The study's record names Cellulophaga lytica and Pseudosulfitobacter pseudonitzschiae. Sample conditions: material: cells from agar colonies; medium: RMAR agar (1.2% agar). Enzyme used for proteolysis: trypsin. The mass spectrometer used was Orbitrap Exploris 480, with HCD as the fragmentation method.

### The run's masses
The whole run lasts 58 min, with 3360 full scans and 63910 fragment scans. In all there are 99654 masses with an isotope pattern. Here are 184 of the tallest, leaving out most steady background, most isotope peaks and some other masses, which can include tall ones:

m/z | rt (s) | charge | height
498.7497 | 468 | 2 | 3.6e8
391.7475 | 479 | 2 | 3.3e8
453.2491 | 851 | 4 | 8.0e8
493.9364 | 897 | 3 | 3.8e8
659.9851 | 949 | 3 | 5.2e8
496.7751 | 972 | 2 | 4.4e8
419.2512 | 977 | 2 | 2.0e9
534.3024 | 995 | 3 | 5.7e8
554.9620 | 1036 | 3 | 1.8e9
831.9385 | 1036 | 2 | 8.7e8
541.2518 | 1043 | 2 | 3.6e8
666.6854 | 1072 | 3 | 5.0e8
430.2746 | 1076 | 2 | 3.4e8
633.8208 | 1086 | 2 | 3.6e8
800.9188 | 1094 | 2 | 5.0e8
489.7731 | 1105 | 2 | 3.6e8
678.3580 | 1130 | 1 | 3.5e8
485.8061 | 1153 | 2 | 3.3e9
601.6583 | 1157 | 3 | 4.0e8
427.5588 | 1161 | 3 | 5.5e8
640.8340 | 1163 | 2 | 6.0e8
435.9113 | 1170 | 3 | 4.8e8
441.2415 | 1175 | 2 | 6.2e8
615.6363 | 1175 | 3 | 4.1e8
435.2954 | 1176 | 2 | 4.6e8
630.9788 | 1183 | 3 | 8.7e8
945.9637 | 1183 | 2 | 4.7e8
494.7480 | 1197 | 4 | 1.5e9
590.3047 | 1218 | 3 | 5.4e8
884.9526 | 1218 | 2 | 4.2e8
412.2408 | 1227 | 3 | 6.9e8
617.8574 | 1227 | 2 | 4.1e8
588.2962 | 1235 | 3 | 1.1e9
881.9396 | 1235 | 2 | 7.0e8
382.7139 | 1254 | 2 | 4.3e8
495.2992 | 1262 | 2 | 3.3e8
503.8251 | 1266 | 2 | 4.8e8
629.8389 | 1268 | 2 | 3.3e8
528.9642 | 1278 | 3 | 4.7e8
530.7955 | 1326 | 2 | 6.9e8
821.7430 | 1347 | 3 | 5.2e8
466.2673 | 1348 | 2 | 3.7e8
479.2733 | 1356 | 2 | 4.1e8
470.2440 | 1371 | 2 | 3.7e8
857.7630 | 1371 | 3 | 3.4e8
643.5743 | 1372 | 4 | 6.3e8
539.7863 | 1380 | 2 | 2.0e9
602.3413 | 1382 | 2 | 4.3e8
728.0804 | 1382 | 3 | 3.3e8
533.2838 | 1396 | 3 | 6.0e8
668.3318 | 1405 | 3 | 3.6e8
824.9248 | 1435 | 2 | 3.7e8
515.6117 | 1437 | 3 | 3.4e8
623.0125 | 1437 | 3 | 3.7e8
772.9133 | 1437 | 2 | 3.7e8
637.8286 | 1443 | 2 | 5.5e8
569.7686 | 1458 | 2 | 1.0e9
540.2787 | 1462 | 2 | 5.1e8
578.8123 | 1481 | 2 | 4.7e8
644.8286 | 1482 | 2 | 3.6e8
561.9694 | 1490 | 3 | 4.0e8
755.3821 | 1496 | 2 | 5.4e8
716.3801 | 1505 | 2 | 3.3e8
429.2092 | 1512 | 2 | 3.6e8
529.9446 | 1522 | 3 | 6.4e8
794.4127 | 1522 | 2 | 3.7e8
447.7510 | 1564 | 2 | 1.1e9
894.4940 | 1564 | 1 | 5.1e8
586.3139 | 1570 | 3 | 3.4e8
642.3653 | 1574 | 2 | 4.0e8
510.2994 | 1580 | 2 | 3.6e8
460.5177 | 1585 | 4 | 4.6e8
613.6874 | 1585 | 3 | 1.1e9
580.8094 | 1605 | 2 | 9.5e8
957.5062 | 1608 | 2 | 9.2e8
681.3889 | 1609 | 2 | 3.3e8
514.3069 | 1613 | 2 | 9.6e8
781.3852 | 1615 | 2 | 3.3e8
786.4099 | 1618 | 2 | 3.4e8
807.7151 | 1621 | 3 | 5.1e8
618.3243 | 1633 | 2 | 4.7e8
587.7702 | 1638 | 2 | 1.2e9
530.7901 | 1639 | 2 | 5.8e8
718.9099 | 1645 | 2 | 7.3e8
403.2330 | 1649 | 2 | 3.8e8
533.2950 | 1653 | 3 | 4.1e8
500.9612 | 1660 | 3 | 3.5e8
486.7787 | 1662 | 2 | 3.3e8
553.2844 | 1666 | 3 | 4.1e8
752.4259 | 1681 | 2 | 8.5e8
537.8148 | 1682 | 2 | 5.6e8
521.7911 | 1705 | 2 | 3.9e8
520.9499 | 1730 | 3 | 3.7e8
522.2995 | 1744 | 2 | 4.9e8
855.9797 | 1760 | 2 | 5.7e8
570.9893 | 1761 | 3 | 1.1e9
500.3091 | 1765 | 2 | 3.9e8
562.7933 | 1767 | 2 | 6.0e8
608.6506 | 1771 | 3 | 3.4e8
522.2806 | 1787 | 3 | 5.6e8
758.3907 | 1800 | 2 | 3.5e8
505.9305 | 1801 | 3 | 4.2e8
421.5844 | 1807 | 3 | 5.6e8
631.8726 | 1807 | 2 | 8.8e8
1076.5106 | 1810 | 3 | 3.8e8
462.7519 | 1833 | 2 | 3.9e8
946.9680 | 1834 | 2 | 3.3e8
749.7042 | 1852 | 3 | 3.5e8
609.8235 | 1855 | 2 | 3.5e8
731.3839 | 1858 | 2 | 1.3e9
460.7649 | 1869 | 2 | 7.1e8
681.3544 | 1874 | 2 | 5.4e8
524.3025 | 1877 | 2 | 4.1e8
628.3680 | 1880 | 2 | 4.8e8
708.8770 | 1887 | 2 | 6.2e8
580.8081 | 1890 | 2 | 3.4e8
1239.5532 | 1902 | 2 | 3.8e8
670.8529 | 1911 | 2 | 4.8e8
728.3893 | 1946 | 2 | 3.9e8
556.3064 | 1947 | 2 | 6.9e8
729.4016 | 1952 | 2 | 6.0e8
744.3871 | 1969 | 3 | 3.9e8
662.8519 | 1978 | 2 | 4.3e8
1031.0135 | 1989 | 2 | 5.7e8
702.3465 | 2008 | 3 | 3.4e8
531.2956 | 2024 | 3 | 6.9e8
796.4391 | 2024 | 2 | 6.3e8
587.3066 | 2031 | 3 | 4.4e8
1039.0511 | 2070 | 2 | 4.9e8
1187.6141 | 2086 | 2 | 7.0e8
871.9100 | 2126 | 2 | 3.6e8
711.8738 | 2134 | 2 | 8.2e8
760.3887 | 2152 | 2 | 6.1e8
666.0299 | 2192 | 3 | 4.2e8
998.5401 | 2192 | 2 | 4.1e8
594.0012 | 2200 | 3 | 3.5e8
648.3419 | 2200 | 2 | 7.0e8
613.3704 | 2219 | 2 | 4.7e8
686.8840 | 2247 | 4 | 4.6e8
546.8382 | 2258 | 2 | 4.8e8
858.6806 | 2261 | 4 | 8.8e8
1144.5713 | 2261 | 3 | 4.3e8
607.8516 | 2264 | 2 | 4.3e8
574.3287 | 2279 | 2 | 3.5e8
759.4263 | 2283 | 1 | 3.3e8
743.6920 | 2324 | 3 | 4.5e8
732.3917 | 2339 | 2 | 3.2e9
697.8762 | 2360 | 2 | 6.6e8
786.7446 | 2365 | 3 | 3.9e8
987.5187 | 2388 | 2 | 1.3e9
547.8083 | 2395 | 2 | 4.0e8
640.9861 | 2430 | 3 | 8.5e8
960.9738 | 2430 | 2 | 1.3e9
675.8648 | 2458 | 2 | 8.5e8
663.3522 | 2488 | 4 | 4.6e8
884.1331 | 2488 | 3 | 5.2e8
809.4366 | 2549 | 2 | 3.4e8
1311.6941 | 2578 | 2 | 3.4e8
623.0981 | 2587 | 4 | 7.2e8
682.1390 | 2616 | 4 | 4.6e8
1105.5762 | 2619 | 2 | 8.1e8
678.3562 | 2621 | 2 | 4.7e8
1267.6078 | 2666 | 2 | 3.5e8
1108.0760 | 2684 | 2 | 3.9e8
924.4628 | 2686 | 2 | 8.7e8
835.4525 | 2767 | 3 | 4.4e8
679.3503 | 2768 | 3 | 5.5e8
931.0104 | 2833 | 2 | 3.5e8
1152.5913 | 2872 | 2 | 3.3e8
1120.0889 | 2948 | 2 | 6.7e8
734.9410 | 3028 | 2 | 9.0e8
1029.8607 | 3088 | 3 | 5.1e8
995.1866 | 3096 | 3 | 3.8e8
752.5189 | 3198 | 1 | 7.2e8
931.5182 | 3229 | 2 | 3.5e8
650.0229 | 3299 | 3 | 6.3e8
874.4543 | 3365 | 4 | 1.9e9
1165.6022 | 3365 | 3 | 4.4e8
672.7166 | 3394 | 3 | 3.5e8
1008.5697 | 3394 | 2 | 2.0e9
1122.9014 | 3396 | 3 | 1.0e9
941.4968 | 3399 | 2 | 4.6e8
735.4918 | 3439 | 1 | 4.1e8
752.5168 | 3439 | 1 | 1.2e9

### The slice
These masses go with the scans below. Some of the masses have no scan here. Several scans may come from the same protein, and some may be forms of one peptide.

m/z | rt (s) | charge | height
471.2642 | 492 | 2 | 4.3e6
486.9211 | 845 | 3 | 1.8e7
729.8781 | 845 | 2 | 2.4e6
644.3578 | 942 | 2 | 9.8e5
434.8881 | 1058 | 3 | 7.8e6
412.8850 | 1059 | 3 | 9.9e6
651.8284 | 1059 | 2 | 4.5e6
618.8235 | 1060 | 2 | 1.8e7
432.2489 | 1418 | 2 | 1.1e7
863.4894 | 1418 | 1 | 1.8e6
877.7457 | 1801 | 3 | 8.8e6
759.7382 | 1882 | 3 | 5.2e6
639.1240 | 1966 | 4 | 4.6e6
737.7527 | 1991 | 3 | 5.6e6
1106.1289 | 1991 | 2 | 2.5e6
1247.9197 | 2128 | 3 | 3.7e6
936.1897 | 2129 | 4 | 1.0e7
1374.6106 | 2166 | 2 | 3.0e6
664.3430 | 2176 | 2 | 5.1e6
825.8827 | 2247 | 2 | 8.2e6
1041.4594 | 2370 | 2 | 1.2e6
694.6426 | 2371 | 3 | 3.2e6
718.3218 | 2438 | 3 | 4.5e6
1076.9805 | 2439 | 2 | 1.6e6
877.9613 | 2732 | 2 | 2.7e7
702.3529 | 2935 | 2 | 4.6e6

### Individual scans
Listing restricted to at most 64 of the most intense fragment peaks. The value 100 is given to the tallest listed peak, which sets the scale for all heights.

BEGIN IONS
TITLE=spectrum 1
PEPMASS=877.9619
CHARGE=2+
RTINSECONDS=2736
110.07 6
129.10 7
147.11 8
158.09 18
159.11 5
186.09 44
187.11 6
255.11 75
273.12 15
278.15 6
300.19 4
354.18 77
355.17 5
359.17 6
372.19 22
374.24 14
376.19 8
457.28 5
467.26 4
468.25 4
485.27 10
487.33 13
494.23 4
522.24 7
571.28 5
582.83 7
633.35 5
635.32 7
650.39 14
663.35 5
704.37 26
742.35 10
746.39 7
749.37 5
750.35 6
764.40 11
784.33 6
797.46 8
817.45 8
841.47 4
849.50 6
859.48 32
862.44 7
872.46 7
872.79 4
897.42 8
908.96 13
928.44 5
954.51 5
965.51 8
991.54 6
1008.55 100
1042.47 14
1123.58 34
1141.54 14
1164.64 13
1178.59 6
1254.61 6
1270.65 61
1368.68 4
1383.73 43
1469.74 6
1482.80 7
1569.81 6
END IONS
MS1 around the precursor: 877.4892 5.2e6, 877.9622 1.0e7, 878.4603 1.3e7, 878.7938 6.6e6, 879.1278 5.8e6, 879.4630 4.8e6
Sequences that fit:
- NASVIFDPNFYINLK, probability 99%
Protein: Peptidase M1 membrane alanine aminopeptidase (Celly_2536, F0RIK9)
Assignments: y(1)-H2O at 129.10, y(1) at 147.11, a(2) at 158.09, int(SV-CO) at 159.11, b(2) at 186.09, int(SV) at 187.11, b(3)-H2O at 255.11, b(3) at 273.12, int(SVI) at 300.19, b(4)-H2O at 354.18, int(PNF) at 359.17, b(4) at 372.19, y(3) at 374.24, int(IFD) at 376.19, a(5) at 457.28, b(5)-H2O at 467.26, b(5)-NH3 at 468.25, b(5) at 485.27, y(4) at 487.33, int(PNFY) at 522.24, int(PNFYI) at 635.32, y(5) at 650.39, int(PNFYIN) at 749.37, y(6) at 797.46, y(8) at 1008.55, y(9) at 1123.58, y(10) at 1270.65, y(11) at 1383.73, y(12) at 1482.80

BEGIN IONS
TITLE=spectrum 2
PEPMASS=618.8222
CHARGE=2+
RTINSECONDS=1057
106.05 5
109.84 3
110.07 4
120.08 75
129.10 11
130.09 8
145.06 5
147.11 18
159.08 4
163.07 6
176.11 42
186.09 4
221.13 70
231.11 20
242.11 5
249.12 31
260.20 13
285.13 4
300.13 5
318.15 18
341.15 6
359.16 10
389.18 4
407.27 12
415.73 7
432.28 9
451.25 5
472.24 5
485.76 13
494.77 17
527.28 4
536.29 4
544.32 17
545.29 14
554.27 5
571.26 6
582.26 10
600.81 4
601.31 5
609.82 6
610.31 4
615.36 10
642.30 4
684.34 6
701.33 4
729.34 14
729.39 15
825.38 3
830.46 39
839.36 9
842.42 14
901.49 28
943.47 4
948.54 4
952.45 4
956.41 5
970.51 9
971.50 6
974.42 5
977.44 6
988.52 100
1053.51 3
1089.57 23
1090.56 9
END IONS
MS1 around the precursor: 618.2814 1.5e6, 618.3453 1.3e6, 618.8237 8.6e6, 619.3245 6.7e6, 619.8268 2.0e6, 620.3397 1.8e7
Sequences that fit:
- FTSATNAHFIK, probability 99%
Protein: Peptidase M1 membrane alanine aminopeptidase (Celly_2536, F0RIK9)
Assignments: imm(H) at 110.07, imm(F) at 120.08, y(1)-H2O at 129.10, y(1)-NH3 at 130.09, y(1) at 147.11, int(SA) at 159.08, a(2) at 221.13, b(2)-H2O at 231.11, b(2) at 249.12, y(2) at 260.20, int(HF) at 285.13, b(3)-H2O at 318.15, b(4)-H2O at 389.18, y(3) at 407.27, y(7)(2+) at 415.73, y(8)(2+) at 451.25, y(9)-H2O(2+) at 485.76, y(9)(2+) at 494.77, y(10)-H2O(2+) at 536.29, y(4) at 544.32, y(10)(2+) at 545.29, prec-H2O(2+) at 609.82, prec-NH3(2+) at 610.31, y(5) at 615.36, y(7) at 830.46, y(8) at 901.49, y(9)-H2O at 970.51, y(9)-NH3 at 971.50, b(9) at 977.44, y(9) at 988.52, y(10) at 1089.57

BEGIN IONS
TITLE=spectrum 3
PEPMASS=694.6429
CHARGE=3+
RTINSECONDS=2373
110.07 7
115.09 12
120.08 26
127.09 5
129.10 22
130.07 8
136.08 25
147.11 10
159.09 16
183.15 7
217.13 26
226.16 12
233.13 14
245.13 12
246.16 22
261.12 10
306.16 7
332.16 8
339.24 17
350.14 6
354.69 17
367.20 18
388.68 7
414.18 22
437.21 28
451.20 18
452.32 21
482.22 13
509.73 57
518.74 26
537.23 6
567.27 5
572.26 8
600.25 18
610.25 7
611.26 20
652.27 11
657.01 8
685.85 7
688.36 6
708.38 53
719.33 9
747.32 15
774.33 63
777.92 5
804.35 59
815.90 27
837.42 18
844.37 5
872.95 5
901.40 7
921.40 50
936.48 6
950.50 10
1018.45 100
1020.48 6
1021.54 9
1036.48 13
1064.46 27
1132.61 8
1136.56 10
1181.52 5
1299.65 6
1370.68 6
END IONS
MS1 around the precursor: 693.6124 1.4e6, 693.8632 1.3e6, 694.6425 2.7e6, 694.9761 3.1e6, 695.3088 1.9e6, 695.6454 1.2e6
Sequences that fit:
- FEHWFGPYPFYEDGYK, probability 99%
Protein: Peptidase M1 membrane alanine aminopeptidase (Celly_2536, F0RIK9)
Assignments: imm(H) at 110.07, imm(F) at 120.08, y(1)-H2O at 129.10, imm(Y) at 136.08, y(1) at 147.11, imm(W) at 159.09, int(PF-CO) at 217.13, int(PY-CO) at 233.13, int(PF) at 245.13, int(PY) at 261.12, y(3) at 367.20, b(3) at 414.18, b(7)(2+) at 451.20, y(4) at 482.22, y(8)(2+) at 509.73, int(PFYE) at 537.23, b(9)-H2O(2+) at 572.26, b(4) at 600.25, int(PFYED) at 652.27, a(5) at 719.33, b(5) at 747.32, y(6) at 774.33, b(6) at 804.35, b(7) at 901.40, y(7) at 921.40, y(8) at 1018.45, b(8) at 1064.46, y(9) at 1181.52

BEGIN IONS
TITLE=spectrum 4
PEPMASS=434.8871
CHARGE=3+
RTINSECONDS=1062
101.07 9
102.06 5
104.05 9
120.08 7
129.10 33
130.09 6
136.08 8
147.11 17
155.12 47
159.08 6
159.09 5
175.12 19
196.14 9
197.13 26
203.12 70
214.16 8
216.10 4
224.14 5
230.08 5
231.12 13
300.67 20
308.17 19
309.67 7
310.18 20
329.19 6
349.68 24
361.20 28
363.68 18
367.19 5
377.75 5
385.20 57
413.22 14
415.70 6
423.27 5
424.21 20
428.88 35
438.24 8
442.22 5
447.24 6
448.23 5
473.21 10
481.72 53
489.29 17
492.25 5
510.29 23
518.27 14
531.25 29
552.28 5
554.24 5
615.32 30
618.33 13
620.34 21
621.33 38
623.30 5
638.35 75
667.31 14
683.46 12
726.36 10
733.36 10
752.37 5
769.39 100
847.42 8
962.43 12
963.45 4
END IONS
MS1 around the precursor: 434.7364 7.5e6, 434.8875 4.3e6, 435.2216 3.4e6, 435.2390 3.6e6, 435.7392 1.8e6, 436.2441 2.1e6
Sequences that fit:
- QLVDNDEKWR, probability 99%
Protein: Peptidase M1 membrane alanine aminopeptidase (Celly_2536, F0RIK9)
Assignments: a(1) at 101.07, imm(E) at 102.06, imm(W) at 159.09, y(1) at 175.12, a(2) at 214.16, b(2)-H2O at 224.14, y(4)-H2O(2+) at 300.67, y(4)(2+) at 309.67, y(2) at 361.20, y(5)(2+) at 367.19, y(6)-NH3(2+) at 415.70, y(6)(2+) at 424.21, prec-H2O(3+) at 428.88, b(4)-H2O at 438.24, y(7)-NH3(2+) at 473.21, y(7)(2+) at 481.72, y(3) at 489.29, y(8)(2+) at 531.25, b(5)-H2O at 552.28, y(4) at 618.33, b(6)-H2O at 667.31, y(5) at 733.36, y(6) at 847.42, y(7) at 962.43

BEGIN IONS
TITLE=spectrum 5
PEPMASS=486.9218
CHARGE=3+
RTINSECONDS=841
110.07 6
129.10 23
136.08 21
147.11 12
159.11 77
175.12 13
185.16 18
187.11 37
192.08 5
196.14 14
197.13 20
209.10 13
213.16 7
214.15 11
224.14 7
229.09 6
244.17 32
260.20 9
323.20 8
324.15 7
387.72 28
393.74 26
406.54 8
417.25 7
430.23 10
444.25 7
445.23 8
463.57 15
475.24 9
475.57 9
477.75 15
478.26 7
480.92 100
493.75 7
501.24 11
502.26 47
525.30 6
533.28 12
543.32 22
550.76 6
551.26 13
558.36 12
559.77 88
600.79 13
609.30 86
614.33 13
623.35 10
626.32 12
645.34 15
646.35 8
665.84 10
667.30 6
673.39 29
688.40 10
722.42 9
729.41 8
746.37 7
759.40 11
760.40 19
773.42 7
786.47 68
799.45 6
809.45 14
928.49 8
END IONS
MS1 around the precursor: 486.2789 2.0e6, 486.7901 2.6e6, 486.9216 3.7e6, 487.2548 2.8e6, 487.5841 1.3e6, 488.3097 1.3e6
Compared with scan 4, the neutral mass is about 156.10 Da heavier. Shared peaks include scan 4's y(1). Shifted by that mass, divided by the ion's charge: that scan's y(4)(2+) to 387.72 (y(5)(2+) here), y(5)(2+) to 445.23 (y(6)(2+) here), y(6)(2+) to 502.26 (y(7)(2+) here), y(7)(2+) to 559.77 (y(8)(2+) here), y(8)(2+) to 609.30 (y(9)(2+) here).
Sequences that fit:
- QLVDNDEKWRR, probability 99%
Protein: Peptidase M1 membrane alanine aminopeptidase (Celly_2536, F0RIK9)
Assignments: y(1) at 175.12, a(2) at 214.15, b(2)-H2O at 224.14, y(4)(2+) at 323.20, y(5)(2+) at 387.72, y(9)(3+) at 406.54, y(6)(2+) at 445.23, prec-H2O(3+) at 480.92, y(7)-NH3(2+) at 493.75, y(7)(2+) at 502.26, y(8)-H2O(2+) at 550.76, y(8)-NH3(2+) at 551.26, y(8)(2+) at 559.77, y(9)-NH3(2+) at 600.79, y(9)(2+) at 609.30, y(10)(2+) at 665.84, b(6)-H2O at 667.30
Likely also present: SVLDSKVPK (2+), giving y(1) at 147.11, b(2) at 187.11, y(2) at 244.17, y(5) at 558.36, y(6) at 673.39, b(7) at 729.41, y(7) at 786.47

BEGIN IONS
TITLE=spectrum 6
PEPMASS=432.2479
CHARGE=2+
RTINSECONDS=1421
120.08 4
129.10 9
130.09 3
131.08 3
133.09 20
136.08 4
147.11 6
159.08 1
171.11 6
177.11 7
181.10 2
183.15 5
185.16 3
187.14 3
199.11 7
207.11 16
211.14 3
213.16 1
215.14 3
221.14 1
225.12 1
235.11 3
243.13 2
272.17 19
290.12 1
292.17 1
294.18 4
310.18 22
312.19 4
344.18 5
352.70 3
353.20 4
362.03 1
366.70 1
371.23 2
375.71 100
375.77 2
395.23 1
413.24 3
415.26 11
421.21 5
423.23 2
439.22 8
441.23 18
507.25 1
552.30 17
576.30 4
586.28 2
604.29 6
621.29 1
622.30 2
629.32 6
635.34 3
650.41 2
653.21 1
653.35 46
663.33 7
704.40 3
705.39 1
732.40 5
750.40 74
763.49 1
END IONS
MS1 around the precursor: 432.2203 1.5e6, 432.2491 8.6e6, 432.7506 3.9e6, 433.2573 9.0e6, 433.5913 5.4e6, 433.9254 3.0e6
Sequences that fit:
- IPTLEYK, probability 99%
Protein: Peptidase M1 membrane alanine aminopeptidase (Celly_2536, F0RIK9)
Assignments: y(1)-H2O at 129.10, y(1)-NH3 at 130.09, imm(Y) at 136.08, y(1) at 147.11, int(PT-CO) at 171.11, int(PT-H2O) at 181.10, a(2) at 183.15, int(TL-CO) at 187.14, int(PT) at 199.11, b(2) at 211.14, int(TL) at 215.14, int(LE-H2O) at 225.12, int(LE) at 243.13, y(2)-H2O at 292.17, b(3)-H2O at 294.18, y(2) at 310.18, b(3) at 312.19, int(TLE) at 344.18, y(6)-H2O(2+) at 366.70, y(6)(2+) at 375.71, y(3)-H2O at 421.21, y(3) at 439.22, int(PTLE) at 441.23, int(TLEY) at 507.25, y(4) at 552.30, int(PTLEY) at 604.29, y(5)-H2O at 635.34, y(5) at 653.35, y(6)-H2O at 732.40, y(6) at 750.40

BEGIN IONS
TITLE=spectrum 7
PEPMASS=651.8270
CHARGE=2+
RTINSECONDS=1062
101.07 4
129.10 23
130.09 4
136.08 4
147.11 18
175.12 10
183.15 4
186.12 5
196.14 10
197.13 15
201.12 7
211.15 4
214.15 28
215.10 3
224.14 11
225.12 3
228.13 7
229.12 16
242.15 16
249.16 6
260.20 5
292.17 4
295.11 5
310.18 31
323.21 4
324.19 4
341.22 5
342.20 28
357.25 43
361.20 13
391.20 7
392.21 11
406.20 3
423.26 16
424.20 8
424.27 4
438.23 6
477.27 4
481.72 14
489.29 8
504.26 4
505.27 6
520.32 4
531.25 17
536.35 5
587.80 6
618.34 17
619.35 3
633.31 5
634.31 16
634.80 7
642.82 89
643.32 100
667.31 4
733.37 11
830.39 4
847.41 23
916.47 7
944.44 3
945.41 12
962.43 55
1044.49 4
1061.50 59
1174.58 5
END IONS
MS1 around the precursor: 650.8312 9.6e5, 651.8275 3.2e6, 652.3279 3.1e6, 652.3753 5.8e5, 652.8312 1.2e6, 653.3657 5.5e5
The same neutral mass as scan 4, at another charge and at about the same time. The peaks in common include scan 4's y(3), y(4), y(5), y(6), y(6)(2+), y(7), y(7)(2+) and y(8)(2+).
Sequences that fit:
- QLVDNDEKWR, probability 99%
Protein: Peptidase M1 membrane alanine aminopeptidase (Celly_2536, F0RIK9)
Assignments: a(1) at 101.07, y(1) at 175.12, a(2) at 214.15, int(VD) at 215.10, b(2)-H2O at 224.14, b(2)-NH3 at 225.12, b(2) at 242.15, b(3)-H2O at 323.21, b(3)-NH3 at 324.19, b(3) at 341.22, y(2) at 361.20, y(6)(2+) at 424.20, b(4)-H2O at 438.23, y(7)(2+) at 481.72, y(3) at 489.29, y(8)(2+) at 531.25, y(9)(2+) at 587.80, y(4) at 618.34, prec-H2O(2+) at 642.82, prec-NH3(2+) at 643.32, b(6)-H2O at 667.31, y(5) at 733.37, y(6) at 847.41, y(7)-NH3 at 945.41, y(7) at 962.43, y(8) at 1061.50, y(9) at 1174.58

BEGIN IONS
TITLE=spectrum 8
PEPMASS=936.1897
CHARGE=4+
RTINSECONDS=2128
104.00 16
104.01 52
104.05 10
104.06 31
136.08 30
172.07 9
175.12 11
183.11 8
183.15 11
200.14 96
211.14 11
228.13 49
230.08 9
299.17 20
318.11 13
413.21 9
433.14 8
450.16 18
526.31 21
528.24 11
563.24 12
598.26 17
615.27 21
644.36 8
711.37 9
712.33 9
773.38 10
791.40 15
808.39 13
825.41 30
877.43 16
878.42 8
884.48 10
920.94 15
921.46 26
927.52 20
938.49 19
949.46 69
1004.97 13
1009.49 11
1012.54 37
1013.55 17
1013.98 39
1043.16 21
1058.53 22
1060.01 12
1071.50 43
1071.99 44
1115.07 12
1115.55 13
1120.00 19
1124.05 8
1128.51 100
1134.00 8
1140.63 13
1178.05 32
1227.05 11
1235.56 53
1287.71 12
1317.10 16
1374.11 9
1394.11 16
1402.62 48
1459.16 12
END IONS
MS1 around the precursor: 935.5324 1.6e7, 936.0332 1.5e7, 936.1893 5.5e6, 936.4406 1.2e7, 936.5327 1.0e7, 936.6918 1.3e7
Sequences that fit:
- NIANDSPIIGNYDVNDEGSGDMYFKGANMIHTLR, probability 99%
Protein: Peptidase M1 membrane alanine aminopeptidase (Celly_2536, F0RIK9)
Assignments: imm(M) at 104.05, imm(Y) at 136.08, int(GN) at 172.07, y(1) at 175.12, int(PI-CO) at 183.15, a(2) at 200.14, int(PI) at 211.14, b(2) at 228.13, int(ND) at 230.08, b(3) at 299.17, b(4) at 413.21, int(GNYD) at 450.16, y(4) at 526.31, b(5) at 528.24, b(6) at 615.27, y(11)(2+) at 644.36, b(7) at 712.33, b(8)-NH3 at 808.39, b(8) at 825.41, y(15)(2+) at 877.43, y(7) at 884.48, y(16)(2+) at 920.94, b(9) at 938.49, y(17)(2+) at 949.46, y(18)-H2O(2+) at 1004.97, y(9) at 1012.54, y(18)(2+) at 1013.98, y(28)(3+) at 1043.16, y(19)(2+) at 1071.50, y(20)-NH3(2+) at 1120.00, y(20)(2+) at 1128.51, y(10) at 1140.63, y(21)(2+) at 1178.05, y(22)-NH3(2+) at 1227.05, y(22)(2+) at 1235.56, y(11) at 1287.71, y(23)(2+) at 1317.10, y(24)(2+) at 1374.11, b(26)(2+) at 1394.11, y(25)(2+) at 1402.62, y(26)(2+) at 1459.16

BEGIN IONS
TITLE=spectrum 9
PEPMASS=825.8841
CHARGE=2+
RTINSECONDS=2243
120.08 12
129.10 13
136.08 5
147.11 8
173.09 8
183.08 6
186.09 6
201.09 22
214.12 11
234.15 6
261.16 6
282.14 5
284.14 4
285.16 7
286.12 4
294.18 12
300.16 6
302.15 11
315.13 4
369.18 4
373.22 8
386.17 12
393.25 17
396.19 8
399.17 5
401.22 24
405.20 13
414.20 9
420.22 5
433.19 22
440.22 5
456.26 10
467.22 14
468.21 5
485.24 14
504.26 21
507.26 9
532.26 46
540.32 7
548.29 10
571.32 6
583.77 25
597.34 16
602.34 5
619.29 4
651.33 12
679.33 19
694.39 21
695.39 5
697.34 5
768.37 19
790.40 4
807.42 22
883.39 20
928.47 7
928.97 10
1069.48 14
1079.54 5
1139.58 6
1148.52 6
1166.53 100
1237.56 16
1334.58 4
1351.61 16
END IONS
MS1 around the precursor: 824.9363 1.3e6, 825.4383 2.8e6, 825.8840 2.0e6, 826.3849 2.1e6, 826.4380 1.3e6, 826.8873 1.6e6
Sequences that fit:
- EAVNAPWDGGFSWSK, probability 99%
Protein: Peptidase M1 membrane alanine aminopeptidase (Celly_2536, F0RIK9)
Assignments: imm(F) at 120.08, y(1)-H2O at 129.10, y(1) at 147.11, a(2) at 173.09, b(2)-H2O at 183.08, int(NA) at 186.09, b(2) at 201.09, int(VN) at 214.12, y(2) at 234.15, b(3)-H2O at 282.14, int(PW) at 284.14, int(AVN) at 285.16, b(3) at 300.16, b(4)-H2O at 396.19, int(PWD) at 399.17, b(4) at 414.20, y(3) at 420.22, y(8)-H2O(2+) at 433.19, b(5)-H2O at 467.22, b(5) at 485.24, y(4) at 507.26, y(10)(2+) at 583.77, y(11)(2+) at 619.29, b(7) at 768.37, b(8) at 883.39, y(9) at 1069.48, y(10)-H2O at 1148.52, y(10) at 1166.53, y(11) at 1237.56, y(12)-NH3 at 1334.58, y(12) at 1351.61

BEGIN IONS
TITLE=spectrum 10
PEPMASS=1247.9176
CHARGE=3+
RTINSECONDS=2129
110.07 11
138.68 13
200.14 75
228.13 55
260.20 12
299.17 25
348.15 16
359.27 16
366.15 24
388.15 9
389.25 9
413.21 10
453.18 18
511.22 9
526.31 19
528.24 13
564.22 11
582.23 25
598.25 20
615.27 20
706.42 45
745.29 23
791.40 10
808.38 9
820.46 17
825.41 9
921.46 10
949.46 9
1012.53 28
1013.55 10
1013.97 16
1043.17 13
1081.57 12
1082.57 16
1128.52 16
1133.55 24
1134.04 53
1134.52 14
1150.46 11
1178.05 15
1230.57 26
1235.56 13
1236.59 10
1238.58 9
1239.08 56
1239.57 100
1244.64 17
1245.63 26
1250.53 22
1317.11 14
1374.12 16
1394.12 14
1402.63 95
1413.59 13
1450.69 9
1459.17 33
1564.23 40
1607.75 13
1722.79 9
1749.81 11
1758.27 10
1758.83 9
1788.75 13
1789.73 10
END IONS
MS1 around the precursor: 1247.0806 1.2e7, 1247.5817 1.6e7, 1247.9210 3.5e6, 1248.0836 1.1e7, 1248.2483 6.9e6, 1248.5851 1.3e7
Same neutral mass as scan 8, in a different charge state and at about the same time. Recurring here: that scan's y(18)(2+), y(20)(2+), y(21)(2+), y(22)(2+), y(23)(2+), y(24)(2+), y(25)(2+) and y(26)(2+).
Sequences that fit:
- NIANDSPIIGNYDVNDEGSGDMYFKGANMIHTLR, probability 99%
Protein: Peptidase M1 membrane alanine aminopeptidase (Celly_2536, F0RIK9)
Assignments: imm(H) at 110.07, a(2) at 200.14, b(2) at 228.13, b(3) at 299.17, int(ANDS) at 388.15, y(3) at 389.25, b(4) at 413.21, b(5)-NH3 at 511.22, y(4) at 526.31, b(5) at 528.24, b(6)-NH3 at 598.25, b(6) at 615.27, y(13)(2+) at 791.40, b(8)-NH3 at 808.38, b(8) at 825.41, b(9)-NH3 at 921.46, y(17)(2+) at 949.46, y(9) at 1012.53, y(18)(2+) at 1013.97, y(20)(2+) at 1128.52, y(21)(2+) at 1178.05, y(22)(2+) at 1235.56, y(23)(2+) at 1317.11, y(24)(2+) at 1374.12, b(26)(2+) at 1394.12, y(25)(2+) at 1402.63, y(26)(2+) at 1459.17, y(28)(2+) at 1564.23, y(29)(2+) at 1607.75

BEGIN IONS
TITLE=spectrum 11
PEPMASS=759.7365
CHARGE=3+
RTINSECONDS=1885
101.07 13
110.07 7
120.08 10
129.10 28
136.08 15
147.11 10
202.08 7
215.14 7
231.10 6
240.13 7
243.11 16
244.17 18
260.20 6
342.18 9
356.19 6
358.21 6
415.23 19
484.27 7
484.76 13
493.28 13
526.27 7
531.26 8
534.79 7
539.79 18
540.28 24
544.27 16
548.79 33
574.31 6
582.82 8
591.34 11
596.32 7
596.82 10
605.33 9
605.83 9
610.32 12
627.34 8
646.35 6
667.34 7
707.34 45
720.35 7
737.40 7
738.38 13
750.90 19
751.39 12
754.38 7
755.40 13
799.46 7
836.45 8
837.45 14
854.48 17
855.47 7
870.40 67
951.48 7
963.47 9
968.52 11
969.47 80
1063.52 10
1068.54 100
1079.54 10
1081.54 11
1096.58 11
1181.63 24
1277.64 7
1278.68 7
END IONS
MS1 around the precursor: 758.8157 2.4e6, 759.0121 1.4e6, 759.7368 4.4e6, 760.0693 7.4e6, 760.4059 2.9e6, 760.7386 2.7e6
Sequences that fit:
- QKQEIGAVNQIVVYYEGNPK, probability 99%
Protein: Peptidase M1 membrane alanine aminopeptidase (Celly_2536, F0RIK9)
Assignments: a(1) at 101.07, b(2)-H2O(2+) at 120.08, y(1)-H2O at 129.10, imm(Y) at 136.08, y(1) at 147.11, b(2)-NH3 at 240.13, int(NQ) at 243.11, y(2) at 244.17, int(VNQ) at 342.18, int(NQI) at 356.19, y(3) at 358.21, y(4) at 415.23, b(9)(2+) at 484.76, b(10)-H2O(2+) at 539.79, b(10)-NH3(2+) at 540.28, y(5) at 544.27, b(10)(2+) at 548.79, b(11)-H2O(2+) at 596.32, b(11)-NH3(2+) at 596.82, b(11)(2+) at 605.33, b(11)(2+) M+1 at 605.83, b(5)-NH3 at 610.32, b(5) at 627.34, b(6)-NH3 at 667.34, y(6) at 707.34, b(7)-H2O at 737.40, b(7)-NH3 at 738.38, b(7) at 755.40, b(8)-NH3 at 837.45, b(8) at 854.48, y(7) at 870.40, b(9)-NH3 at 951.48, b(9) at 968.52, y(8) at 969.47, y(9) at 1068.54, b(10)-NH3 at 1079.54, b(10) at 1096.58, y(10) at 1181.63

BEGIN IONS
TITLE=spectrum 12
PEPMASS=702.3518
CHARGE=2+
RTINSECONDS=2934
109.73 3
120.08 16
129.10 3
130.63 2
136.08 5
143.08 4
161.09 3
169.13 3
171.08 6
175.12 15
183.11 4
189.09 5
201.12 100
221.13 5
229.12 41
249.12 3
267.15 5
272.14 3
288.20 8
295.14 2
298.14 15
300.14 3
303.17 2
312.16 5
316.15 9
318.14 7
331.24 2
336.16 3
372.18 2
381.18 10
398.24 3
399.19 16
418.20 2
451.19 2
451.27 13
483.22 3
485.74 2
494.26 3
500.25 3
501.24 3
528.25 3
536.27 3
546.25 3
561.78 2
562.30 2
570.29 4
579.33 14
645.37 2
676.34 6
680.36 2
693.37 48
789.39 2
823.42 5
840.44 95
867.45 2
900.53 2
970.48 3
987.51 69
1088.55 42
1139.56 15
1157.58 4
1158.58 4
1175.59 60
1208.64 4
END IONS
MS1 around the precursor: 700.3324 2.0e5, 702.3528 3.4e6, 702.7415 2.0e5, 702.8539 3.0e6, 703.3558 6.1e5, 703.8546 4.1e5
Sequences that fit:
- DLSTFFNQYLR, probability 99%
Protein: Peptidase M1 membrane alanine aminopeptidase (Celly_2536, F0RIK9)
Assignments: imm(F) at 120.08, imm(Y) at 136.08, int(ST-CO) at 161.09, int(ST-H2O) at 171.08, y(1) at 175.12, int(ST) at 189.09, a(2) at 201.12, int(TF-CO) at 221.13, b(2) at 229.12, int(TF) at 249.12, int(FF-CO) at 267.15, y(2) at 288.20, int(FF) at 295.14, b(3)-H2O at 298.14, b(3) at 316.15, int(STF-H2O) at 318.14, int(STF) at 336.16, b(4)-H2O at 399.19, y(3) at 451.27, int(STFF) at 483.22, y(7)-NH3(2+) at 485.74, y(7)(2+) at 494.26, b(5)-H2O at 546.25, y(4)-NH3 at 562.30, y(4) at 579.33, y(5)-NH3 at 676.34, y(5) at 693.37, y(6)-NH3 at 823.42, y(6) at 840.44, y(7)-NH3 at 970.48, y(7) at 987.51, y(8) at 1088.55, y(9)-H2O at 1157.58, y(9)-H2O M+1 at 1158.58, y(9) at 1175.59

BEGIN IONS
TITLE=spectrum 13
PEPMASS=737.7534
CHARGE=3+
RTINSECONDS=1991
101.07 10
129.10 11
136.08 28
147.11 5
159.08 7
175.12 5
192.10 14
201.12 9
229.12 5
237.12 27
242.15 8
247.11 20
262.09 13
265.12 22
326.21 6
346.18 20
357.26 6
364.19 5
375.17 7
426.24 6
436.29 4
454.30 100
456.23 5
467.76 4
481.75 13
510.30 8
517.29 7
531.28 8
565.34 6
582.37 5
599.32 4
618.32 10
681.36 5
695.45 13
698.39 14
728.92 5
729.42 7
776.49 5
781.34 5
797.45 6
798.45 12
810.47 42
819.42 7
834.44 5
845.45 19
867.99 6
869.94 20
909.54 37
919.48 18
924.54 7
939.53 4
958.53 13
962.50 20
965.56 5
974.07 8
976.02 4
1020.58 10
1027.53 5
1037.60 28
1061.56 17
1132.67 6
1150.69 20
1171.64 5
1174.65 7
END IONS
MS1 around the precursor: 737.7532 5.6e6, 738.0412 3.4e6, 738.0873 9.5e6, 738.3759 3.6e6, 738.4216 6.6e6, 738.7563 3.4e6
Sequences that fit:
- YTVLDKNQVLQVDLQPPLK, probability 99%
Protein: Peptidase M1 membrane alanine aminopeptidase (Celly_2536, F0RIK9)
Assignments: imm(Q) at 101.07, y(1)-H2O at 129.10, imm(Y) at 136.08, y(1) at 147.11, int(TV) at 201.12, int(LD) at 229.12, a(2) at 237.12, int(LQ) at 242.15, b(2)-H2O at 247.11, b(2) at 265.12, b(3)-H2O at 346.18, y(3) at 357.26, b(3) at 364.19, y(4)-H2O at 436.29, y(4) at 454.30, b(8)(2+) at 481.75, y(9)-H2O(2+) at 510.30, b(9)(2+) at 531.28, y(5)-NH3 at 565.34, y(6) at 695.45, y(7) at 810.47, b(7) at 834.44, y(15)(2+) at 867.99, y(8) at 909.54, y(16)(2+) at 924.54, b(8) at 962.50, y(17)-NH3(2+) at 965.56, y(17)(2+) at 974.07, y(9)-NH3 at 1020.58, y(9) at 1037.60, b(9) at 1061.56, y(10)-H2O at 1132.67, y(10) at 1150.69, b(10) at 1174.65

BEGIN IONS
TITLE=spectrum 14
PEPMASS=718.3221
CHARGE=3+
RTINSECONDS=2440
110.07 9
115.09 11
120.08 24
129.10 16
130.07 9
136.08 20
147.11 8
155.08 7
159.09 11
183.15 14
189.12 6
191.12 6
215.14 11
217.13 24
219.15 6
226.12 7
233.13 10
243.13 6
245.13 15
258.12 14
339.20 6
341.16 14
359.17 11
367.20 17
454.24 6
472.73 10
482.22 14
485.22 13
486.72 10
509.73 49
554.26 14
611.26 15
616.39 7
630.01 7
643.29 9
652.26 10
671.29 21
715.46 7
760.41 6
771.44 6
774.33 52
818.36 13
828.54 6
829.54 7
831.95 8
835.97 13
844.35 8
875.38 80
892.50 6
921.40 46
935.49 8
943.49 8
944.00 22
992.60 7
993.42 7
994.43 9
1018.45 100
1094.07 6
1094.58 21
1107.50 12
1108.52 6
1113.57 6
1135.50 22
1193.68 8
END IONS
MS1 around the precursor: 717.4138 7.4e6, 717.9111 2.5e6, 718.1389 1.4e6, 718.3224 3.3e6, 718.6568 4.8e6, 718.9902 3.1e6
Compared with scan 3, the neutral mass is about 71.04 Da heavier. Shared peaks include that scan's y(1), y(3), y(4), y(6), y(7), y(8) and y(8)(2+). Shifted by that mass, divided by the ion's charge: that scan's b(3) to 485.22 (b(4) here), b(4) to 671.29 (b(5) here), b(5) to 818.36 (b(6) here), b(6) to 875.38 (b(7) here), b(7)(2+) to 486.72 (b(8)(2+) here).
Sequences that fit:
- AFEHWFGPYPFYEDGYK, probability 99%
Protein: Peptidase M1 membrane alanine aminopeptidase (Celly_2536, F0RIK9)
Assignments: imm(H) at 110.07, imm(F) at 120.08, y(1)-H2O at 129.10, imm(Y) at 136.08, y(1) at 147.11, int(GP) at 155.08, imm(W) at 159.09, a(2) at 191.12, int(PF-CO) at 217.13, int(PF) at 245.13, y(3) at 367.20, y(4) at 482.22, b(4) at 485.22, b(8)(2+) at 486.72, y(8)(2+) at 509.73, y(5) at 611.26, int(PFYED) at 652.26, b(5) at 671.29, y(6) at 774.33, b(6) at 818.36, b(7) at 875.38, y(7) at 921.40, y(8) at 1018.45, a(9) at 1107.50, b(9) at 1135.50

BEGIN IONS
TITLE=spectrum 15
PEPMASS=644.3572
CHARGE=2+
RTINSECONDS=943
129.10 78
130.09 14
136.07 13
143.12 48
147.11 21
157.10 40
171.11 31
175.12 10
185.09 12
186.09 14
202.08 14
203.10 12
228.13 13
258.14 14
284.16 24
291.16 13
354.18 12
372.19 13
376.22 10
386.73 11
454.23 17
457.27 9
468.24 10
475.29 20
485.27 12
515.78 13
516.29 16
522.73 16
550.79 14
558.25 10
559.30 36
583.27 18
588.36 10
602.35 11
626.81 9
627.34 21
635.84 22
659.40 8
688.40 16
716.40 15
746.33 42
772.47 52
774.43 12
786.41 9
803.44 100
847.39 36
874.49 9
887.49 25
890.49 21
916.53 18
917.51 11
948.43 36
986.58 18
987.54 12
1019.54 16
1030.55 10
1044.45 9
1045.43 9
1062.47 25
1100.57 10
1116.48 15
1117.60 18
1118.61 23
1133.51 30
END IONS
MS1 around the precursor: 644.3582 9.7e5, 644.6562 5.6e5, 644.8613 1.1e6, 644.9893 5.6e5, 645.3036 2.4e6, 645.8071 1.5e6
Sequences that fit:
- GLSNISNGRLEK, probability 99%
Protein: Peptidase M1 membrane alanine aminopeptidase (Celly_2536, F0RIK9)
Assignments: y(1)-H2O at 129.10, y(1)-NH3 at 130.09, a(2) at 143.12, y(1) at 147.11, b(2) at 171.11, b(3) at 258.14, b(4)-H2O at 354.18, b(4) at 372.19, b(5)-NH3 at 468.24, b(5) at 485.27, y(9)(2+) at 515.78, y(9)(2+) M+1 at 516.29, y(10)-NH3(2+) at 550.79, y(10)(2+) at 559.30, y(5) at 602.35, prec-NH3(2+) at 635.84, y(6) at 716.40, y(7)-NH3 at 786.41, y(7) at 803.44, y(8) at 916.53, y(9) at 1030.55, y(10)-NH3 at 1100.57, y(10) at 1117.60, y(10) M+1 at 1118.61
Likely also present: GVANTTYEYSGK (2+), giving b(2) at 157.10, b(3) at 228.13, y(3) at 291.16, y(4) at 454.23, y(5) at 583.27, y(6) at 746.33, y(7) at 847.39, y(8) at 948.43, y(9) at 1062.47, y(10) at 1133.51

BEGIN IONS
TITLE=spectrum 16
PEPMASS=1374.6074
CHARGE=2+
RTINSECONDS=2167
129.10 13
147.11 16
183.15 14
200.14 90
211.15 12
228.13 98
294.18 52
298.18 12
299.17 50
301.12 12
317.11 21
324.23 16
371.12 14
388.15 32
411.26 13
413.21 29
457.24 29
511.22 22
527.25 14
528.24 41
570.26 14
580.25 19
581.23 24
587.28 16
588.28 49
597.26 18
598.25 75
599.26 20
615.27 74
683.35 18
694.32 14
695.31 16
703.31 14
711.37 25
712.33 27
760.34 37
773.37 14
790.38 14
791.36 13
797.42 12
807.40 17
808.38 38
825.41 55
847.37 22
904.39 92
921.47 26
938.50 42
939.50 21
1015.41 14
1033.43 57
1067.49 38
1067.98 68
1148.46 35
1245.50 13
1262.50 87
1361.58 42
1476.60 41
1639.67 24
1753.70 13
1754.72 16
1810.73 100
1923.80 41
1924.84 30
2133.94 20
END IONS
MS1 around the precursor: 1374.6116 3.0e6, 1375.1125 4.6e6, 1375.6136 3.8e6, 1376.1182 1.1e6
Compared with scan 8, the neutral mass is about 993.53 Da lighter. Shared peaks include that scan's b(2), b(3), b(4), b(5), b(6), b(7), b(8) and b(9). Shifted by that mass: that scan's y(11) to 294.18 (y(2) here).
Sequences that fit:
- NIANDSPIIGNYDVNDEGSGDMYFK, probability 99%
Protein: Peptidase M1 membrane alanine aminopeptidase (Celly_2536, F0RIK9)
Assignments: y(1)-H2O at 129.10, y(1) at 147.11, int(PI-CO) at 183.15, a(2) at 200.14, int(PI) at 211.15, b(2) at 228.13, y(2) at 294.18, int(SPI) at 298.18, b(3) at 299.17, int(AND) at 301.12, int(NDS) at 317.11, int(PII) at 324.23, int(ANDS) at 388.15, int(SPII) at 411.26, b(4) at 413.21, y(3) at 457.24, b(5)-NH3 at 511.22, b(5) at 528.24, a(6) at 587.28, y(4) at 588.28, b(6)-H2O at 597.26, b(6)-NH3 at 598.25, b(6) at 615.27, b(7)-H2O at 694.32, b(7)-NH3 at 695.31, y(5) at 703.31, b(7) at 712.33, y(6) at 760.34, b(8)-H2O at 807.40, b(8)-NH3 at 808.38, b(8) at 825.41, y(7) at 847.37, y(8) at 904.39, b(9)-NH3 at 921.47, b(9) at 938.50, y(9)-H2O at 1015.41, y(9) at 1033.43, y(19)(2+) at 1067.49, y(10) at 1148.46, y(11) at 1262.50, y(12) at 1361.58, y(13) at 1476.60, y(14) at 1639.67, y(15) at 1753.70, y(15) M+1 at 1754.72, y(16) at 1810.73, y(17) at 1923.80, y(19) at 2133.94

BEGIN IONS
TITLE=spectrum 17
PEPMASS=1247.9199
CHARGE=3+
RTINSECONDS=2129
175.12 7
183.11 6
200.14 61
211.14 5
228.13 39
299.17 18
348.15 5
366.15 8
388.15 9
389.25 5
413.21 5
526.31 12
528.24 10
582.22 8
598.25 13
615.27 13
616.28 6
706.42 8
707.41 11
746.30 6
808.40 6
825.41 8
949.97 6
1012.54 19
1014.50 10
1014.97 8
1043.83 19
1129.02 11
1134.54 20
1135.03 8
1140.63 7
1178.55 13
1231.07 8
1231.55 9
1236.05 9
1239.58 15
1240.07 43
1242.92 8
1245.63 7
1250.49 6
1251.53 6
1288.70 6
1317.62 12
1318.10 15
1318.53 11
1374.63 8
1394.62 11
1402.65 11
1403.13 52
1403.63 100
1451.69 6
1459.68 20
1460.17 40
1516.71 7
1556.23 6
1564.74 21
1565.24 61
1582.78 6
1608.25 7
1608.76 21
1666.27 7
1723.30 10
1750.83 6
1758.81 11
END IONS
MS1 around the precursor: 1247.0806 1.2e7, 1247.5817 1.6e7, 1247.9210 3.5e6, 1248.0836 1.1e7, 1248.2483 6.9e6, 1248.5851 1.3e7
The same precursor as scan 10 and at about the same time. Shared peaks include that scan's b(3), b(4), b(5), b(6), b(8), y(3), y(4) and y(9).
Sequences that fit:
- NIANDSPIIGNYDVNDEGSGDMYFKGANMIHTLR, probability 90%
Protein: Peptidase M1 membrane alanine aminopeptidase (Celly_2536, F0RIK9)
Assignments: y(1) at 175.12, a(2) at 200.14, b(2) at 228.13, b(3) at 299.17, int(ANDS) at 388.15, y(3) at 389.25, b(4) at 413.21, y(4) at 526.31, b(5) at 528.24, b(6)-NH3 at 598.25, b(6) at 615.27, b(8)-NH3 at 808.40, b(8) at 825.41, y(9) at 1012.54, y(10) at 1140.63, b(15)-H2O at 1582.78

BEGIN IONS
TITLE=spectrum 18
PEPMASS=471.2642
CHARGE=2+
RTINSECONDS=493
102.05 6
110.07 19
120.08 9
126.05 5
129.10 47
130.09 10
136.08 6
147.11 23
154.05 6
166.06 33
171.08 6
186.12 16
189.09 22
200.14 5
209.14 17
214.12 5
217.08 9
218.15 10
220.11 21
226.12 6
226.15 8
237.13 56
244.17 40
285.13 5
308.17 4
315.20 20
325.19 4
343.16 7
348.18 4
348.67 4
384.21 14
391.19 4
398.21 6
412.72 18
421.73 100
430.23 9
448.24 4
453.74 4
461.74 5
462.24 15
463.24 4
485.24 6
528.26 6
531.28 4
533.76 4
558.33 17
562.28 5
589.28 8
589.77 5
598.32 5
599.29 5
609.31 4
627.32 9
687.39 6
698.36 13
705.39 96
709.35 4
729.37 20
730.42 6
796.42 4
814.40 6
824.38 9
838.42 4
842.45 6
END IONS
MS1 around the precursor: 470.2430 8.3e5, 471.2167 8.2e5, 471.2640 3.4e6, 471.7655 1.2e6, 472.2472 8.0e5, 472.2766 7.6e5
Sequences that fit:
- VHFKDAPK, probability 99%
Protein: Peptidase M1 membrane alanine aminopeptidase (Celly_2536, F0RIK9)
Assignments: imm(H) at 110.07, imm(F) at 120.08, y(1)-H2O at 129.10, y(1)-NH3 at 130.09, y(1) at 147.11, a(2) at 209.14, y(2)-H2O at 226.15, b(2) at 237.13, y(2) at 244.17, int(HF) at 285.13, y(3) at 315.20, b(3) at 384.21, b(7)(2+) at 398.21, y(7)-H2O(2+) at 412.72, y(7)(2+) at 421.73, y(4) at 430.23, int(HFKD) at 528.26, y(5) at 558.33, y(6)-H2O at 687.39, b(6) at 698.36, y(6) at 705.39, y(7) at 842.45
Likely also present: SEENKDFNTEAK (3+), giving b(2) at 217.08, y(2) at 218.15, y(4) at 448.24, y(5) at 562.28, y(6) at 709.35, y(7) at 824.38

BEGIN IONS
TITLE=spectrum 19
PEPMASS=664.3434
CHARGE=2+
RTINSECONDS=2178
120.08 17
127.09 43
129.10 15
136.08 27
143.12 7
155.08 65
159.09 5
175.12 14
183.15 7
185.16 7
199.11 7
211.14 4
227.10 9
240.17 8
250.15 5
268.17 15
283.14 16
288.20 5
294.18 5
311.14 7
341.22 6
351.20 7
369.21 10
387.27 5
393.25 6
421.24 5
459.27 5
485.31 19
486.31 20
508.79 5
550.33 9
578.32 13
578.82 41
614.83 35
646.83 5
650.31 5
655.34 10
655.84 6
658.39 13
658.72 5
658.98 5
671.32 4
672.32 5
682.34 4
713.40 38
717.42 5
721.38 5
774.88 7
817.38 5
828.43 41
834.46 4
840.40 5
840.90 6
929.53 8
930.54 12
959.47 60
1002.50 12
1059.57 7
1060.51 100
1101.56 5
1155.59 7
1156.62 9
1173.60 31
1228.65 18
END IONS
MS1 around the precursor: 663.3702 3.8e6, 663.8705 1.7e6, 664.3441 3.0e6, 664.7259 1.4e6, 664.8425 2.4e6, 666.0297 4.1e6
Sequences that fit:
- GPLTMDYYVLR, probability 99%
Protein: Peptidase M1 membrane alanine aminopeptidase (Celly_2536, F0RIK9)
Assignments: a(2) at 127.09, imm(Y) at 136.08, b(2) at 155.08, y(1) at 175.12, int(PL-CO) at 183.15, int(PL) at 211.14, a(3) at 240.17, b(3)-H2O at 250.15, b(3) at 268.17, y(2) at 288.20, a(4) at 341.22, b(4)-H2O at 351.20, b(4) at 369.21, y(3) at 387.27, y(4) at 550.33, y(5) at 713.40, y(6) at 828.43, y(7) at 959.47, y(8) at 1060.51, y(9)-H2O at 1155.59, y(9) at 1173.60

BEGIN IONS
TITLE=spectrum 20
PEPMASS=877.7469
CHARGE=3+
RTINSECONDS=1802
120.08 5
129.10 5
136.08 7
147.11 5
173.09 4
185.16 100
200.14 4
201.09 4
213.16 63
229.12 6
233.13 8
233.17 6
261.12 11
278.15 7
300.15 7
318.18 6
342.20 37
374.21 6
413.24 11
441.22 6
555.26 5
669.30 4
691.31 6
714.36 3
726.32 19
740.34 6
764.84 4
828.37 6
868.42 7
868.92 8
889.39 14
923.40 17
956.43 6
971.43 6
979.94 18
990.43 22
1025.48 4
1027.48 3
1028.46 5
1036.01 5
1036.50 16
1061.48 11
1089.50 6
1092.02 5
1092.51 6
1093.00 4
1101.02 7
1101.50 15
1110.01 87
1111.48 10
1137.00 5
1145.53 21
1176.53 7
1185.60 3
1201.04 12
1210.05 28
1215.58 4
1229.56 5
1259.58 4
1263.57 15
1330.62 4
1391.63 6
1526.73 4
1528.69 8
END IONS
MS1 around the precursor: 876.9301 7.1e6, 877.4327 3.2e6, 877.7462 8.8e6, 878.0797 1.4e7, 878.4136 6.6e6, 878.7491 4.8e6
Sequences that fit:
- LVEAPYLGMEHQSSVTYGNNYMK, probability 99%
Protein: Peptidase M1 membrane alanine aminopeptidase (Celly_2536, F0RIK9)
Assignments: y(1)-H2O at 129.10, imm(Y) at 136.08, y(1) at 147.11, int(EA-CO) at 173.09, a(2) at 185.16, int(EA) at 201.09, b(2) at 213.16, int(VE) at 229.12, y(2)-NH3 at 261.12, y(2) at 278.15, int(VEA) at 300.15, b(3) at 342.20, int(PYL) at 374.21, b(4) at 413.24, y(3) at 441.22, y(4) at 555.26, y(5) at 669.30, int(PYLGME) at 691.31, y(6) at 726.32, y(13)(2+) at 764.84, y(7) at 889.39, y(16)(2+) at 923.40, y(17)-NH3(2+) at 971.43, y(17)(2+) at 979.94, y(8) at 990.43, y(18)(2+) at 1061.48, y(9) at 1089.50, y(19)-NH3(2+) at 1101.50, y(19)(2+) at 1110.01, y(20)-NH3(2+) at 1137.00, y(20)(2+) at 1145.53, y(10) at 1176.53, y(21)-H2O(2+) at 1201.04, y(21)(2+) at 1210.05, y(22)(2+) at 1259.58, y(11) at 1263.57, y(12) at 1391.63, y(13) at 1528.69

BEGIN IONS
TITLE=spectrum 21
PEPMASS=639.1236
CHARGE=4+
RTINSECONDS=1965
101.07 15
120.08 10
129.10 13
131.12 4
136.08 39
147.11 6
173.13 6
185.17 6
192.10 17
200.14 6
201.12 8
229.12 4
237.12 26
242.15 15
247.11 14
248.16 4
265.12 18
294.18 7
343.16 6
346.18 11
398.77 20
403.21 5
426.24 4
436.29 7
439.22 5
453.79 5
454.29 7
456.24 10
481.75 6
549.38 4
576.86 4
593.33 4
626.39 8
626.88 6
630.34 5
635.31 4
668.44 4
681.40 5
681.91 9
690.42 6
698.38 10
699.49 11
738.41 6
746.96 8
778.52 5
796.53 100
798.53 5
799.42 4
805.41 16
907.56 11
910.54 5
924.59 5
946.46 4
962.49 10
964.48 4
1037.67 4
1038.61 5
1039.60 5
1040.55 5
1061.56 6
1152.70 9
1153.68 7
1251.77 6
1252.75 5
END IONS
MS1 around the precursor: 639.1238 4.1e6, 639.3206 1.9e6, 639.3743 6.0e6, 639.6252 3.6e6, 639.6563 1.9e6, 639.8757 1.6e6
Relative to scan 13, this peptide measures about 342.23 Da heavier. Shared peaks include that scan's b(2), b(8), b(8)(2+), b(9) and y(1). Shifted by that mass: scan 13's y(4) to 796.53 (y(7) here), y(6) to 1037.67 (y(9) here), y(7) to 1152.70 (y(10) here), y(8) to 1251.77 (y(11) here).
Sequences that fit:
- YTVLDKNQVLQVDLQPPLKITK, probability 99%
Protein: Peptidase M1 membrane alanine aminopeptidase (Celly_2536, F0RIK9)
Assignments: imm(Q) at 101.07, y(1)-H2O at 129.10, imm(Y) at 136.08, y(1) at 147.11, int(TV-CO) at 173.13, int(TV) at 201.12, int(LD) at 229.12, a(2) at 237.12, int(LQ) at 242.15, b(2)-H2O at 247.11, y(2) at 248.16, b(2) at 265.12, int(QVD) at 343.16, b(3)-H2O at 346.18, y(7)(2+) at 398.77, int(PPLK) at 436.29, y(8)-H2O(2+) at 453.79, y(8)-NH3(2+) at 454.29, int(LQVD) at 456.24, b(8)(2+) at 481.75, int(PPLKI) at 549.38, y(10)(2+) at 576.86, y(11)(2+) at 626.39, y(12)-NH3(2+) at 681.91, y(12)(2+) at 690.42, y(13)(2+) at 746.96, y(7)-H2O at 778.52, y(7) at 796.53, y(8)-NH3 at 907.56, y(8) at 924.59, b(8) at 962.49, y(9) at 1037.67, b(9) at 1061.56, y(10) at 1152.70, y(11) at 1251.77

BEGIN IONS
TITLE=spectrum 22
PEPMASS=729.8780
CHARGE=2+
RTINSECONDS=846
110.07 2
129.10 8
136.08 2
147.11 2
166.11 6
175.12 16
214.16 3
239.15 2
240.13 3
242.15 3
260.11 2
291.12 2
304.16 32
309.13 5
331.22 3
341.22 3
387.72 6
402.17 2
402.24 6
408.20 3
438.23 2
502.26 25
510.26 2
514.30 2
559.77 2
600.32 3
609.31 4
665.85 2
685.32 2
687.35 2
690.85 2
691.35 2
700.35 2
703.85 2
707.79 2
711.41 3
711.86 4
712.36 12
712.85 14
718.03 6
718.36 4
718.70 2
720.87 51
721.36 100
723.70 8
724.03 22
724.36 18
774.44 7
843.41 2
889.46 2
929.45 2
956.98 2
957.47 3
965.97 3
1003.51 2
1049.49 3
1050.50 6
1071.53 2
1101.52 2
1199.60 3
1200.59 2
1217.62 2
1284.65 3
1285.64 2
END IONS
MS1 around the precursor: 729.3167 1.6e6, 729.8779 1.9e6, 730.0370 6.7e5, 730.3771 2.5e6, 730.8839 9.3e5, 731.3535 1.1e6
The same neutral mass as scan 5, at another charge and at about the same time. The peaks in common include scan 5's y(1), y(5)(2+), y(7)(2+), y(8)(2+), y(9)(2+) and y(10)(2+).
Sequences that fit:
- QLVDNDEKWRR, probability 99%
Protein: Peptidase M1 membrane alanine aminopeptidase (Celly_2536, F0RIK9)
Assignments: y(1) at 175.12, a(2) at 214.16, b(2) at 242.15, y(2) at 331.22, b(3) at 341.22, y(5)(2+) at 387.72, b(4)-H2O at 438.23, y(7)(2+) at 502.26, y(8)(2+) at 559.77, y(9)(2+) at 609.31, y(10)(2+) at 665.85, b(6) at 685.32, prec-H2O(2+) at 720.87, prec-NH3(2+) at 721.36, y(5) at 774.44, y(6) at 889.46, y(7) at 1003.51, y(8)-NH3 at 1101.52, y(9)-H2O at 1199.60, y(9)-NH3 at 1200.59, y(9) at 1217.62, b(10) at 1284.65

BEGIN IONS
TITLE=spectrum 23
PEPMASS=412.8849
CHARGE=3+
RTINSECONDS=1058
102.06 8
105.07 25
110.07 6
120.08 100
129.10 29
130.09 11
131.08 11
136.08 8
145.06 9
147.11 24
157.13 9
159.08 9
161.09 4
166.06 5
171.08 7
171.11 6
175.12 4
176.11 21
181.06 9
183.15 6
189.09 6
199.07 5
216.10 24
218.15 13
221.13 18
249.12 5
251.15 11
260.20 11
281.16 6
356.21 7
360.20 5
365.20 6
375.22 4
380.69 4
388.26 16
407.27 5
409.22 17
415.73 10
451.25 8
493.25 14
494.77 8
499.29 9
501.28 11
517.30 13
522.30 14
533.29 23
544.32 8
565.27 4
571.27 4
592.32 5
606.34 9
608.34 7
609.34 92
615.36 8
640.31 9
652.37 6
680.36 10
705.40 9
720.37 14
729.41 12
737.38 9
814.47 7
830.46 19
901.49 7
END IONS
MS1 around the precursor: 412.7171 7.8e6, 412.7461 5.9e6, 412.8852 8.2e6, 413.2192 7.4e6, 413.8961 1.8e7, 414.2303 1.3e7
The same neutral mass as scan 2, in a different charge state and at about the same time. Recurring here: scan 2's y(3), y(4), y(5), y(7), y(7)(2+), y(8), y(8)(2+) and y(9)(2+).
Sequences that fit:
- FTSATNAHFIK, probability 99%
Protein: Peptidase M1 membrane alanine aminopeptidase (Celly_2536, F0RIK9)
Assignments: imm(H) at 110.07, imm(F) at 120.08, y(1)-H2O at 129.10, y(1)-NH3 at 130.09, y(1) at 147.11, a(2) at 221.13, b(2) at 249.12, y(2) at 260.20, y(3) at 407.27, y(7)(2+) at 415.73, y(8)(2+) at 451.25, y(9)(2+) at 494.77, y(4) at 544.32, y(5) at 615.36, y(6) at 729.41, y(7) at 830.46, y(8) at 901.49
Likely also present: IHNQIVKPTVEGLAK (4+), giving y(2) at 218.15, b(2) at 251.15, b(3) at 365.20, y(4) at 388.26, b(4) at 493.25, y(5) at 517.30, b(5) at 606.34, b(6) at 705.40, y(8) at 814.47

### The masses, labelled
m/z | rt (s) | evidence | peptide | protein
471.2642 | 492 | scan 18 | VHFKDAPK | Peptidase M1 membrane alanine aminopeptidase (F0RIK9)
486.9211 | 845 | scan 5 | QLVDNDEKWRR | Peptidase M1 membrane alanine aminopeptidase (F0RIK9)
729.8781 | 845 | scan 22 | QLVDNDEKWRR | Peptidase M1 membrane alanine aminopeptidase (F0RIK9)
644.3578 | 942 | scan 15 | GLSNISNGRLEK | Peptidase M1 membrane alanine aminopeptidase (F0RIK9)
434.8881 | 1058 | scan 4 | QLVDNDEKWR | Peptidase M1 membrane alanine aminopeptidase (F0RIK9)
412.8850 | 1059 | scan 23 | FTSATNAHFIK | Peptidase M1 membrane alanine aminopeptidase (F0RIK9)
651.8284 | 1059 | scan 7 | QLVDNDEKWR | Peptidase M1 membrane alanine aminopeptidase (F0RIK9)
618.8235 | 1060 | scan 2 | FTSATNAHFIK | Peptidase M1 membrane alanine aminopeptidase (F0RIK9)
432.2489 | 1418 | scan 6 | IPTLEYK | Peptidase M1 membrane alanine aminopeptidase (F0RIK9)
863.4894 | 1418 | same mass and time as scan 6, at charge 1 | IPTLEYK | Peptidase M1 membrane alanine aminopeptidase (F0RIK9)
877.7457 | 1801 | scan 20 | LVEAPYLGMEHQSSVTYGNNYMK | Peptidase M1 membrane alanine aminopeptidase (F0RIK9)
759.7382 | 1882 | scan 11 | QKQEIGAVNQIVVYYEGNPK | Peptidase M1 membrane alanine aminopeptidase (F0RIK9)
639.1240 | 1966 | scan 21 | YTVLDKNQVLQVDLQPPLKITK | Peptidase M1 membrane alanine aminopeptidase (F0RIK9)
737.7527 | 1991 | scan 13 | YTVLDKNQVLQVDLQPPLK | Peptidase M1 membrane alanine aminopeptidase (F0RIK9)
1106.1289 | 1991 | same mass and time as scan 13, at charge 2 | YTVLDKNQVLQVDLQPPLK | Peptidase M1 membrane alanine aminopeptidase (F0RIK9)
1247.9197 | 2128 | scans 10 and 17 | NIANDSPIIGNYDVNDEGSGDMYFKGANMIHTLR | Peptidase M1 membrane alanine aminopeptidase (F0RIK9)
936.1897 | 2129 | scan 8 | NIANDSPIIGNYDVNDEGSGDMYFKGANMIHTLR | Peptidase M1 membrane alanine aminopeptidase (F0RIK9)
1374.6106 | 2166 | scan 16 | NIANDSPIIGNYDVNDEGSGDMYFK | Peptidase M1 membrane alanine aminopeptidase (F0RIK9)
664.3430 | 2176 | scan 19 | GPLTMDYYVLR | Peptidase M1 membrane alanine aminopeptidase (F0RIK9)
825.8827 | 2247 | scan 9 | EAVNAPWDGGFSWSK | Peptidase M1 membrane alanine aminopeptidase (F0RIK9)
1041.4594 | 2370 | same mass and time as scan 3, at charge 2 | FEHWFGPYPFYEDGYK | Peptidase M1 membrane alanine aminopeptidase (F0RIK9)
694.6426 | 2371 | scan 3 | FEHWFGPYPFYEDGYK | Peptidase M1 membrane alanine aminopeptidase (F0RIK9)
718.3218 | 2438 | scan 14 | AFEHWFGPYPFYEDGYK | Peptidase M1 membrane alanine aminopeptidase (F0RIK9)
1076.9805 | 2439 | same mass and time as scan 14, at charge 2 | AFEHWFGPYPFYEDGYK | Peptidase M1 membrane alanine aminopeptidase (F0RIK9)
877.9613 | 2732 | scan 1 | NASVIFDPNFYINLK | Peptidase M1 membrane alanine aminopeptidase (F0RIK9)
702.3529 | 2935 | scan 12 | DLSTFFNQYLR | Peptidase M1 membrane alanine aminopeptidase (F0RIK9)

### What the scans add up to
- Scans 1, 2, 3, 4, 5, 6, 7, 8, 9, 10, 11, 12, 13, 14, 15, 16, 17, 18, 19, 20, 21, 22 and 23: 18 peptides of Peptidase M1 membrane alanine aminopeptidase (Celly_2536, F0RIK9). These scans cover residues 66-87, 97-107, 110-144, 187-198, 240-250, 258-265, 269-308, 383-427, 457-467, 471-477 and 524-538 of its 540 residues.